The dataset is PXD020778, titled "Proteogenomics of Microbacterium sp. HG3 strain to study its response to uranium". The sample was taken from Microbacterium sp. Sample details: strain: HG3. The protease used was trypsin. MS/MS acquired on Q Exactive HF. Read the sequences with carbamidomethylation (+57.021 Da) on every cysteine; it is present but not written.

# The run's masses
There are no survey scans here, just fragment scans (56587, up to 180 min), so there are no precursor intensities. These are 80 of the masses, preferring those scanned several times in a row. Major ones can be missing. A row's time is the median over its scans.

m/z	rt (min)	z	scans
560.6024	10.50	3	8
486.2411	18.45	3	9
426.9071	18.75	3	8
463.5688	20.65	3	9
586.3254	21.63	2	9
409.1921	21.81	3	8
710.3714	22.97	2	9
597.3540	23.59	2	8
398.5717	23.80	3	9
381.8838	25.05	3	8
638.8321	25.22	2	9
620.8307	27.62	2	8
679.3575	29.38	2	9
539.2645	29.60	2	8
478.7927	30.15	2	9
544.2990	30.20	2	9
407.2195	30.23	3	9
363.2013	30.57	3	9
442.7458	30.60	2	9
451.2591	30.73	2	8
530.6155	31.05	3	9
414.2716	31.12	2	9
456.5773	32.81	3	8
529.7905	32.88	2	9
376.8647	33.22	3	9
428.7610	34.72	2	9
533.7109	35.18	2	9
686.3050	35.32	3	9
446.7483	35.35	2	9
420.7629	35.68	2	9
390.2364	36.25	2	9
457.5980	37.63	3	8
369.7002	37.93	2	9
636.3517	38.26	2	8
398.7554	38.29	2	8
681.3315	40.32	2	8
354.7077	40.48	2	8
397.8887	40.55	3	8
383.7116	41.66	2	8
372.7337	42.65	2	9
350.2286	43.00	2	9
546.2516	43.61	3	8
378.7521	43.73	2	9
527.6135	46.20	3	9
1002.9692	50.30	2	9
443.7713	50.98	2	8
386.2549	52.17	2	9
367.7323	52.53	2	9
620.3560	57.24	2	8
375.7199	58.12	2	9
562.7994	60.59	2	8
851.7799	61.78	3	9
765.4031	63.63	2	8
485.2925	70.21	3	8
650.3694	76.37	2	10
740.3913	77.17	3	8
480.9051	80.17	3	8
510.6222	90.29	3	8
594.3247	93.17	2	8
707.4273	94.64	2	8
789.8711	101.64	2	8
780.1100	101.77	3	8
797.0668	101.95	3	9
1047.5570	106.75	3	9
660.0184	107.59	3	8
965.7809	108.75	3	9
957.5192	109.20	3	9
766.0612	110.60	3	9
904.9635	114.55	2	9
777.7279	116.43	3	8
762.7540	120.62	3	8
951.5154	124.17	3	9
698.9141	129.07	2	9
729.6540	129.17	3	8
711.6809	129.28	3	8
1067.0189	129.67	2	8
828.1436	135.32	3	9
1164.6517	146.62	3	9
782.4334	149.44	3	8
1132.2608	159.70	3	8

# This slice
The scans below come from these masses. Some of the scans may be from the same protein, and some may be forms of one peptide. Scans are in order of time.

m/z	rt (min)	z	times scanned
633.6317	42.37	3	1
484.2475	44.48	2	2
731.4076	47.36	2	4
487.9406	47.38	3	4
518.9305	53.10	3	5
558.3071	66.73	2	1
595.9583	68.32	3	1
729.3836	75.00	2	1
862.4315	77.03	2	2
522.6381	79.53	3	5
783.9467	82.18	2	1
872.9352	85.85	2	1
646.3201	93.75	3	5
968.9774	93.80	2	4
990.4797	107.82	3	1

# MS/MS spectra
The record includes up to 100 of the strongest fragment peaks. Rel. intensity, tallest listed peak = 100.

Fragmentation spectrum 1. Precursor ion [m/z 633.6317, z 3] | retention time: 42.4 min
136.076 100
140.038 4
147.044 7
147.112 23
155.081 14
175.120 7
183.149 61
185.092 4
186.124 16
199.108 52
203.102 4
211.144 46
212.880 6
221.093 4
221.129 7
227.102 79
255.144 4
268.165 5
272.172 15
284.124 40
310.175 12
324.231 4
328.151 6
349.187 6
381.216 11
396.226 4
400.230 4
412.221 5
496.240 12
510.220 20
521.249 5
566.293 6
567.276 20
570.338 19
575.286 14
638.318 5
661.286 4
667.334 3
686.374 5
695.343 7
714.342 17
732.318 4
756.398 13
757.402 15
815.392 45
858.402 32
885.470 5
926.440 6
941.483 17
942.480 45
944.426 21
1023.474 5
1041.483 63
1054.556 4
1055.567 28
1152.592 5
Fragment ions: 147.112: y1, 310.175: y2, 381.216: y3, 496.240: y4, 567.276: y5, 714.342: y6, 815.392: y7, 944.426: y8, 1041.483: y9, 521.249: y9++, 221.093: b2, 349.187: b3, 858.402: b8, 926.440: y8-H2O, 1023.474: y9-H2O, 284.124: internal PGE, 328.151: internal PET, 412.221: internal KPGE, 510.220: internal PGEPE, 661.286: internal PETFAD, 136.076: immonium Y
Best match: YGKPGEPEPETFADAYK - 0.98

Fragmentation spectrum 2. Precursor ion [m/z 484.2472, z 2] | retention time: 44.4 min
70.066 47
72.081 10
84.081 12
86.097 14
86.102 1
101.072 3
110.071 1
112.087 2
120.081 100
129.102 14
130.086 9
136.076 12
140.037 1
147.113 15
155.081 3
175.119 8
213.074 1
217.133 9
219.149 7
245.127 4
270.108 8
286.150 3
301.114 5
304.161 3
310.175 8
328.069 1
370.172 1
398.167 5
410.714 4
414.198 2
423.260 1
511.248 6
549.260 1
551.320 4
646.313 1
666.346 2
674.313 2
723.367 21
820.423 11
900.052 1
Fragment ions: 147.113: y1, 310.175: y2, 423.260: y3, 551.320: y4, 666.346: y5, 723.367: y6, 820.423: y7, 410.714: y7++, 245.127: b2, 129.102: y1-H2O, 130.086: y1-NH3, 217.133: a2, 155.081: internal PG, 270.108: internal PGD, 301.114: internal GDQ, 398.167: internal PGDQ, 414.198: internal GDQL, 511.248: internal PGDQL, 674.313: internal PGDQLY, 70.066: immonium P, 84.081: immonium K-NH3, 86.097: immonium L/I, 101.072: immonium Q, 120.081: immonium F, 136.076: immonium Y
Best match: FPGDQLYK - 0.99

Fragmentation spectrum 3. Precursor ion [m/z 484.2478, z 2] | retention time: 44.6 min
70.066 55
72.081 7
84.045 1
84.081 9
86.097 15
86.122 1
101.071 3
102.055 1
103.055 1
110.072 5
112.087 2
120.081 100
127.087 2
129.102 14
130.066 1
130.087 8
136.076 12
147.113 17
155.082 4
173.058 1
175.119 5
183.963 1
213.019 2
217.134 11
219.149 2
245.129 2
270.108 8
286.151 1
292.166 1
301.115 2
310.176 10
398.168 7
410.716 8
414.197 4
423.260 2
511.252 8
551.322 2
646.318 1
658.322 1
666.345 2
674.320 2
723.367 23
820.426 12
Same precursor as scan 2 and at about the same time. Recurring here: scan 2's y1, y2, y3, y4, y5, y6, y7 and y7++.
Fragment ions: 147.113: y1, 310.176: y2, 423.260: y3, 551.322: y4, 666.345: y5, 723.367: y6, 820.426: y7, 410.716: y7++, 245.129: b2, 658.322: b6, 129.102: y1-H2O, 130.087: y1-NH3, 292.166: y2-H2O, 217.134: a2, 127.087: internal PG-CO, 155.082: internal PG, 173.058: internal GD, 270.108: internal PGD, 301.115: internal GDQ, 398.168: internal PGDQ, 414.197: internal GDQL, 511.252: internal PGDQL, 674.320: internal PGDQLY, 70.066: immonium P, 84.045: immonium Q-NH3, 84.081: immonium K-NH3, 86.097: immonium L/I, 101.071: immonium Q, 120.081: immonium F, 136.076: immonium Y
Best match: FPGDQLYK - 0.99

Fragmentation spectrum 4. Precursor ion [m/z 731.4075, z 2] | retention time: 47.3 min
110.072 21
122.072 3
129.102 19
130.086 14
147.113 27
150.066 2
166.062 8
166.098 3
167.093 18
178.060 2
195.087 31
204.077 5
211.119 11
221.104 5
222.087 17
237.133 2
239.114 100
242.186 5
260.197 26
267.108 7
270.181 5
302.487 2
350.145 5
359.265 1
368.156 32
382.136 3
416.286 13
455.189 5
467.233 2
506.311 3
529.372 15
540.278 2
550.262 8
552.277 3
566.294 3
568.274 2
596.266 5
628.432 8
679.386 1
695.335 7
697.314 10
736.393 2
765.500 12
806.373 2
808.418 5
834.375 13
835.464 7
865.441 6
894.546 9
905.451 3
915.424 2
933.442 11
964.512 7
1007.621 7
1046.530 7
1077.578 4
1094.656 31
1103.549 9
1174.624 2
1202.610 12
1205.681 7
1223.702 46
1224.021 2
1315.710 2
Fragment ions: 147.113: y1, 260.197: y2, 359.265: y3, 416.286: y4, 529.372: y5, 628.432: y6, 765.500: y7, 894.546: y8, 1007.621: y9, 1094.656: y10, 1223.702: y11, 239.114: b2, 368.156: b3, 455.189: b4, 568.274: b5, 697.314: b6, 834.375: b7, 933.442: b8, 1046.530: b9, 1103.549: b10, 552.277: b10++, 1202.610: b11, 1315.710: b12, 129.102: y1-H2O, 130.086: y1-NH3, 242.186: y2-H2O, 1205.681: y11-H2O, 221.104: b2-H2O, 350.145: b3-H2O, 550.262: b5-H2O, 915.424: b8-H2O, 211.119: a2, 540.278: a5, 806.373: a7, 905.451: a8, 1174.624: a11, 237.133: internal HV, 267.108: internal HE, 270.181: internal VLG, 110.072: immonium H
Best match: THESLEHVLGVIK - 0.99

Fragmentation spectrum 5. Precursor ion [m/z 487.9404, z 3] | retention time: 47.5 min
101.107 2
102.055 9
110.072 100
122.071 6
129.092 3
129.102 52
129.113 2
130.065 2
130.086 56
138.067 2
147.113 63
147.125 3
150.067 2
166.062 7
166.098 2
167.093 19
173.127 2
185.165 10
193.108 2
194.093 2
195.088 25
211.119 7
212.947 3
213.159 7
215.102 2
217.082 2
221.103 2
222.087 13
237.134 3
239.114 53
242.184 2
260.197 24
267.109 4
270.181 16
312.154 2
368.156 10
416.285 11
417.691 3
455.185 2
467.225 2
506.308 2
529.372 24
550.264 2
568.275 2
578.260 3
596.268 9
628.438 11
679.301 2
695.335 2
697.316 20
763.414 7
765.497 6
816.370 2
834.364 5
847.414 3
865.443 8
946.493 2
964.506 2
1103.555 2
Same neutral mass as scan 4, at another charge and at about the same time. The peaks in common include scan 4's b6, b10, y1, y2, y4, y5, y6 and y7.
Fragment ions: 147.113: y1, 260.197: y2, 416.285: y4, 529.372: y5, 628.438: y6, 765.497: y7, 239.114: b2, 368.156: b3, 455.185: b4, 568.275: b5, 697.316: b6, 417.691: b7++, 467.225: b8++, 1103.555: b10, 129.102: y1-H2O, 130.086: y1-NH3, 242.184: y2-H2O, 221.103: b2-H2O, 550.264: b5-H2O, 679.301: b6-H2O, 816.370: b7-H2O, 211.119: a2, 185.165: internal VL-CO, 213.159: internal VL, 217.082: internal ES, 237.134: internal HV, 267.109: internal HE, 270.181: internal VLG, 101.107: immonium K, 102.055: immonium E, 110.072: immonium H
Best match: THESLEHVLGVIK - 0.99

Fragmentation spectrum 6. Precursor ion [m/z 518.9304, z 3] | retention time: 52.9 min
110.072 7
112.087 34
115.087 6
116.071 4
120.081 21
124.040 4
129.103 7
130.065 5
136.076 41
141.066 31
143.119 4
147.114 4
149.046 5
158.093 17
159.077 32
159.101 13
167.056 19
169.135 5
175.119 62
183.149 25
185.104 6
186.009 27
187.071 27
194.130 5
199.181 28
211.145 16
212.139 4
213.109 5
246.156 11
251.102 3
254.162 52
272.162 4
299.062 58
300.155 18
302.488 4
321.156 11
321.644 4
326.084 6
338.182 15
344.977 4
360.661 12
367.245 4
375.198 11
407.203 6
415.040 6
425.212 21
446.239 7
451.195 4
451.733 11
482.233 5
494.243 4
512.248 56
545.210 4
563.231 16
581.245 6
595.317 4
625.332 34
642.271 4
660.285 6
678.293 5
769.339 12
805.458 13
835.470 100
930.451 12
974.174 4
Fragment ions: nothing assigned
Best match: not identified

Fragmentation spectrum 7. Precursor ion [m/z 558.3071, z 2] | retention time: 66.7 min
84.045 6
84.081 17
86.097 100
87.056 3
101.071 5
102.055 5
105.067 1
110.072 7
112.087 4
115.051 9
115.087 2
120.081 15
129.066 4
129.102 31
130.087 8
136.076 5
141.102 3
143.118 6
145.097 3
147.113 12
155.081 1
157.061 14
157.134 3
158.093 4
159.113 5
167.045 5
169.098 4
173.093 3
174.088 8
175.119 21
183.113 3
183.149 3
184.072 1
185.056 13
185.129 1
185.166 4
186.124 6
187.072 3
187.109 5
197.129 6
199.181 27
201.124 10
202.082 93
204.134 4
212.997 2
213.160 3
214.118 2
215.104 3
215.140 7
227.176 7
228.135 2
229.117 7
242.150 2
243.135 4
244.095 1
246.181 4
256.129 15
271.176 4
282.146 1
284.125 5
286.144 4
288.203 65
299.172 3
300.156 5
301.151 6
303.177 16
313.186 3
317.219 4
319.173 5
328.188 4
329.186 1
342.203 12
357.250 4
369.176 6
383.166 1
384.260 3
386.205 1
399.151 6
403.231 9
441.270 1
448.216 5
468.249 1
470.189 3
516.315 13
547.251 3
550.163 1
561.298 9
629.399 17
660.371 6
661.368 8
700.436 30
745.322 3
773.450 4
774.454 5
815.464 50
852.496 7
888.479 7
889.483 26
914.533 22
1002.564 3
Fragment ions: 175.119: y1, 288.203: y2, 403.231: y3, 516.315: y4, 629.399: y5, 700.436: y6, 815.464: y7, 914.533: y8, 202.082: b2, 301.151: b3, 158.093: y1-NH3, 271.176: y2-NH3, 386.205: y3-NH3, 184.072: b2-H2O, 185.056: b2-NH3, 284.125: b3-NH3, 399.151: b4-NH3, 470.189: b5-NH3, 174.088: a2, 157.134: internal AL-CO, 185.129: internal AL, 186.124: internal NV-CO, 187.072: internal DA, 187.109: internal VD-CO, 199.181: internal LI-CO, 201.124: internal ID-CO, 214.118: internal NV, 215.104: internal VD, 227.176: internal LI, 229.117: internal ID, 300.156: internal DAL, 342.203: internal LID, 86.097: immonium L/I, 87.056: immonium N, 112.087: immonium R-NH3
Best match: SNVDALIDLR - 0.99

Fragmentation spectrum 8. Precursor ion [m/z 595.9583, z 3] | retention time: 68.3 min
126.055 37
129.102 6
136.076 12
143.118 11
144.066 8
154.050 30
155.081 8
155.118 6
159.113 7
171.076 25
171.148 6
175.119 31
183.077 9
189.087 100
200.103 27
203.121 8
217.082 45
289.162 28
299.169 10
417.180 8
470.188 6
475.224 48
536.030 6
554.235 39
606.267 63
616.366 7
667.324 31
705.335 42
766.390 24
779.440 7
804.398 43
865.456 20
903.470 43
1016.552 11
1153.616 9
Fragment ions: 175.119: y1, 289.162: y2, 475.224: y4, 606.267: y5, 705.335: y6, 804.398: y7, 903.470: y8, 1016.552: y9, 1153.616: y10, 217.082: b2, 189.087: a2, 155.081: internal PG, 417.180: internal PGFD, 554.235: internal PGFDH, 667.324: internal PGFDHL
Best match: SEPGFDHLVVVMGENR - 0.99

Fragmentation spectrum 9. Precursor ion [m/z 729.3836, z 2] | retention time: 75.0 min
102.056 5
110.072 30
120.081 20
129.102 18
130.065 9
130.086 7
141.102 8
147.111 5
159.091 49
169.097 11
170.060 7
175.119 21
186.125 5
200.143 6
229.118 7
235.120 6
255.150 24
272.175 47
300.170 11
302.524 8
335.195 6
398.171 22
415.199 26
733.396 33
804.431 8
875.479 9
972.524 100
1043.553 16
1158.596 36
Fragment ions: 175.119: y1, 733.396: y6, 804.431: y7, 875.479: y8, 972.524: y9, 1043.553: y10, 1158.596: y11, 300.170: b2, 415.199: b3, 272.175: a2, 141.102: internal AP-CO, 169.097: internal AP, 229.118: internal LD, 120.081: immonium F, 159.091: immonium W
Best match: WLDAPAAPTVFNR - 0.99

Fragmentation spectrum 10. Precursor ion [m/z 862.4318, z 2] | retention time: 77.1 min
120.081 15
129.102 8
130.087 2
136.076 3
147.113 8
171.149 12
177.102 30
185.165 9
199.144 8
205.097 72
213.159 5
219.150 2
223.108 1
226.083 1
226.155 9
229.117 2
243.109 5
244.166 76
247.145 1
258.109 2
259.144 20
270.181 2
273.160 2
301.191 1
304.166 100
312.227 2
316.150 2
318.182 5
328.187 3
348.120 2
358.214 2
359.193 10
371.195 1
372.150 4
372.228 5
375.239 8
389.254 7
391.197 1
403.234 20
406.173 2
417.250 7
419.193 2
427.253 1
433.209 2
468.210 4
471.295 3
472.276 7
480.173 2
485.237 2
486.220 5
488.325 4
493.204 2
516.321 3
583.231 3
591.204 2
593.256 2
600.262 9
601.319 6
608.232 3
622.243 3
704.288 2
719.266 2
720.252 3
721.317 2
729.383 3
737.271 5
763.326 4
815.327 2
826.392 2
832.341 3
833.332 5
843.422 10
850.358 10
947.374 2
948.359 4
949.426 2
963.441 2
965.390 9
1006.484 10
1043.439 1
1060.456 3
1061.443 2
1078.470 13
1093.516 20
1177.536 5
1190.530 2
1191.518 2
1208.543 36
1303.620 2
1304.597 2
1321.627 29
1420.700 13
Fragment ions: 147.113: y1, 244.166: y2, 359.193: y3, 472.276: y4, 601.319: y5, 729.383: y6, 843.422: y7, 1006.484: y8, 1093.516: y9, 1208.543: y10, 1321.627: y11, 1420.700: y12, 205.097: b2, 304.166: b3, 403.234: b4, 516.321: b5, 129.102: y1-H2O, 130.087: y1-NH3, 226.155: y2-H2O, 826.392: y7-NH3, 1190.530: y10-H2O, 1191.518: y10-NH3, 1303.620: y11-H2O, 1304.597: y11-NH3, 177.102: a2, 375.239: a4, 488.325: a5, 171.149: internal VV-CO, 185.165: internal VL-CO, 199.144: internal VV, 213.159: internal VL, 219.150: internal FV-CO, 229.117: internal LD, 243.109: internal NQ, 247.145: internal FV, 258.109: internal QE, 312.227: internal VVL, 316.150: internal LDS, 328.187: internal VLD, 371.195: internal QEL, 372.150: internal NQE, 406.173: internal YNQ, 427.253: internal VVLD, 480.173: internal DSYN, 485.237: internal NQEL, 486.220: internal QELD, 493.204: internal SYNQ, 120.081: immonium F, 136.076: immonium Y
Best match: GFVVLDSYNQELDPK - 0.99

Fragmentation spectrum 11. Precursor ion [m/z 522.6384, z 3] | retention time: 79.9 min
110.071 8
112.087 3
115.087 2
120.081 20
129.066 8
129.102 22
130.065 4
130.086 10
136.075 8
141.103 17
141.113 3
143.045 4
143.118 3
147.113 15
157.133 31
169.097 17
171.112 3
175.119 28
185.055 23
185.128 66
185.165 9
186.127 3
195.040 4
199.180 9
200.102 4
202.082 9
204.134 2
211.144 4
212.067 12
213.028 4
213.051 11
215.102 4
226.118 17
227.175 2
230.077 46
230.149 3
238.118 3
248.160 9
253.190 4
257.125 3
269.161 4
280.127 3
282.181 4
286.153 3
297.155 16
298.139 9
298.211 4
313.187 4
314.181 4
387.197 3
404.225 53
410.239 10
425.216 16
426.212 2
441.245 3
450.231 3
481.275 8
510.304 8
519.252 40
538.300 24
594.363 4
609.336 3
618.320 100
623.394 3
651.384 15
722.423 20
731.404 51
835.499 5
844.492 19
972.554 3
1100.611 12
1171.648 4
Fragment ions: 175.119: y1, 404.225: y3, 519.252: y4, 618.320: y5, 731.404: y6, 844.492: y7, 972.554: y8, 1100.611: y10, 1171.648: y11, 185.128: b2, 298.211: b3, 594.363: b7, 722.423: b8, 835.499: b9, 286.153: y2-NH3, 387.197: y3-NH3, 157.133: a2, 129.066: internal AG, 141.103: internal PA-CO, 169.097: internal PA, 199.180: internal LI-CO, 200.102: internal AQ, 211.144: internal LP, 215.102: internal VD, 226.118: internal PAG, 227.175: internal LI, 257.125: internal GAQ, 282.181: internal ALP, 297.155: internal PAGA, 313.187: internal AQL, 425.216: internal PAGAQ, 538.300: internal PAGAQL, 112.087: immonium R-NH3
Best match: IALPAGAQLIVDTQR - 0.50; else LALPAGAQLIVDTQR - 0.50

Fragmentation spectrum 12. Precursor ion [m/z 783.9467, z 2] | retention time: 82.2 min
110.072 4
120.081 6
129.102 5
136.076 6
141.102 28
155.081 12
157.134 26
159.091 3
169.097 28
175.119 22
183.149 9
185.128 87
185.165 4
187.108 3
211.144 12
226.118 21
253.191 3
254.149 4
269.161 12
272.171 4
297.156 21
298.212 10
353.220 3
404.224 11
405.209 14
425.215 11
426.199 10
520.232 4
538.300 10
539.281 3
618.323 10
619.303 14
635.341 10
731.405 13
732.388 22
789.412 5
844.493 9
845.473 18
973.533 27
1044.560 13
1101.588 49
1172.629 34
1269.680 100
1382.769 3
Fragment ions: 175.119: y1, 405.209: y3, 520.232: y4, 619.303: y5, 732.388: y6, 845.473: y7, 973.533: y8, 1044.560: y9, 1101.588: y10, 1172.629: y11, 1269.680: y12, 635.341: y12++, 1382.769: y13, 185.128: b2, 298.212: b3, 157.134: a2, 141.102: internal PA-CO, 169.097: internal PA, 183.149: internal LP-CO, 211.144: internal LP, 226.118: internal PAG, 297.156: internal PAGA, 353.220: internal ALPA, 425.215: internal PAGAQ, 538.300: internal PAGAQL
Best match: IALPAGAQLIVDTQ(deam)R - 0.65; else LALPAGAQLIVDTQ(deam)R - 0.30

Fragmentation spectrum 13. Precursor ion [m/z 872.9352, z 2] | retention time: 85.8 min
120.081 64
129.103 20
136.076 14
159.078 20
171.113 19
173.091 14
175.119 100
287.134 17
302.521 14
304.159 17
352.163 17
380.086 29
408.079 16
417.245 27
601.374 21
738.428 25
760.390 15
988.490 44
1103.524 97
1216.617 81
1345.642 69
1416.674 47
Fragment ions: 175.119: y1, 304.159: y2, 417.245: y3, 760.390: y6, 988.490: y8, 1103.524: y9, 1216.617: y10, 1345.642: y11, 1416.674: y12, 171.113: b2, 287.134: y2-NH3, 159.078: internal SA
Best match: LGSAAELDDLDLDLER - 0.99

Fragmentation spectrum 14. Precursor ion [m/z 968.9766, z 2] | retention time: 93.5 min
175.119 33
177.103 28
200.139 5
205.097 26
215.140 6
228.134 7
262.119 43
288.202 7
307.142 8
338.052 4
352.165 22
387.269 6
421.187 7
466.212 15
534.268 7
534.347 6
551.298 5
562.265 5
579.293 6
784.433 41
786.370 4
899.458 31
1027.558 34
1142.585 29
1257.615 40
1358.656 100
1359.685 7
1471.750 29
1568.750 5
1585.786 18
Fragment ions: 175.119: y1, 288.202: y2, 387.269: y3, 534.347: y4, 784.433: y6, 899.458: y7, 1027.558: y8, 1142.585: y9, 1257.615: y10, 1358.656: y11, 1471.750: y12, 1585.786: y13, 205.097: b2, 352.165: b3, 466.212: b4, 579.293: b5, 1568.750: y13-NH3, 562.265: b5-NH3, 177.103: a2, 551.298: a5, 200.139: internal NL-CO, 215.140: internal LT, 228.134: internal NL, 262.119: internal FN
Best match: GFFNLTDDKDSYFVLR - 0.99

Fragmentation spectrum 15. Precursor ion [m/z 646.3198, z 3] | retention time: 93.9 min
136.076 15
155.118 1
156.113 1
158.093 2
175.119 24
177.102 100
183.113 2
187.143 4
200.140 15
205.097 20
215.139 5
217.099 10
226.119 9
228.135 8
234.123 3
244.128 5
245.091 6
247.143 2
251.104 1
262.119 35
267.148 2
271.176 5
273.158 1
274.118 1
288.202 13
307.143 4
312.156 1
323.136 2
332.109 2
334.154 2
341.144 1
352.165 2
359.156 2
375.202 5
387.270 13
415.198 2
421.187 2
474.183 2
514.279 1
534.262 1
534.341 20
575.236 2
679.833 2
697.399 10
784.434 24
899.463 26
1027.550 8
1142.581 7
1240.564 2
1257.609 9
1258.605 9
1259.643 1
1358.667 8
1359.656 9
The same neutral mass as scan 14, at another charge and at about the same time. Recurring here: that scan's y3, y4, y6, y7, y8, y9, y10 and y11.
Fragment ions: 175.119: y1, 288.202: y2, 387.270: y3, 534.341: y4, 697.399: y5, 784.434: y6, 899.463: y7, 1027.550: y8, 514.279: y8++, 1142.581: y9, 1257.609: y10, 1358.667: y11, 679.833: y11++, 205.097: b2, 352.165: b3, 1240.564: b11, 158.093: y1-NH3, 271.176: y2-NH3, 334.154: b3-H2O, 177.102: a2, 187.143: internal LT-CO, 200.140: internal NL-CO, 215.139: internal LT, 228.135: internal NL, 234.123: internal FN-CO, 244.128: internal DK, 247.143: internal FV, 251.104: internal SY, 262.119: internal FN, 332.109: internal TDD, 359.156: internal DDK, 375.202: internal FNL, 474.183: internal DDKD, 136.076: immonium Y, 1258.605: y10 isotope
Best match: GFFNLTDDKDSYFVLR - 0.99

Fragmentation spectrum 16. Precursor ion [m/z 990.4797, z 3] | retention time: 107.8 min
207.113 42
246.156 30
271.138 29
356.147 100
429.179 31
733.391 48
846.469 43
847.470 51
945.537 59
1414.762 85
Fragment ions: 246.156: y2, 733.391: y7, 846.469: y8, 945.537: y9, 271.138: b4, 356.147: internal EPE, 429.179: internal PAME, 847.470: y8 isotope
Best match: GAAAFAADSAPAMEYEPEEIVISATVEAR via the M+3 peak - 0.60

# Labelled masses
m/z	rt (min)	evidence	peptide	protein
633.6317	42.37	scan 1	YGKPGEPEPETFADAYK	Uncharacterized protein (A0ACD4B5Y6)
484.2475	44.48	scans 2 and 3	FPGDQLYK	-
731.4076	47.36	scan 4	THESLEHVLGVIK	-
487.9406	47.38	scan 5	THESLEHVLGVIK	-
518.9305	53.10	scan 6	unassigned	-
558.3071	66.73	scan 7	SNVDALIDLR	-
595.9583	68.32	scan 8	SEPGFDHLVVVMGENR	Uncharacterized protein (A0ACD4B5Y6)
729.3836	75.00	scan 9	WLDAPAAPTVFNR	Uncharacterized protein (A0ACD4B5Y6)
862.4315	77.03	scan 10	GFVVLDSYNQELDPK	Uncharacterized protein (A0A4Y4B7N7)
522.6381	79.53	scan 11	IALPAGAQLIVDTQR (I or L uncertain)	Uncharacterized protein (A0A4Y4B7N7)
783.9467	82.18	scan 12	IALPAGAQLIVDTQ(deam)R (I or L uncertain)	Uncharacterized protein (A0A4Y4B7N7)
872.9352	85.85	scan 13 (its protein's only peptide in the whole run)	LGSAAELDDLDLDLER	tRNA threonylcarbamoyladenosine biosynthesis protein TsaE (A0A4Y4BB54) (rests on one peptide)
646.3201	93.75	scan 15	GFFNLTDDKDSYFVLR	Uncharacterized protein (A0A4Y4B7N7)
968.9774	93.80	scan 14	GFFNLTDDKDSYFVLR	Uncharacterized protein (A0A4Y4B7N7)
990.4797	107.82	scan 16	GAAAFAADSAPAMEYEPEEIVISATVEAR via the M+3 peak (uncertain)	-

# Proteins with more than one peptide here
- Scans 1, 8 and 9: 3 peptides of Uncharacterized protein (NMQ05_18125, A0ACD4B5Y6, Microbacterium maritypicum). These scans cover residues 67-82, 272-284 and 556-572 of its 588 residues.
- Scans 10, 11, 12, 14 and 15: 3 peptides of Uncharacterized protein (F6W70_09220, A0A4Y4B7N7, Microbacterium maritypicum). These scans cover residues 13-27, 135-150 and 162-176 of its 257 residues.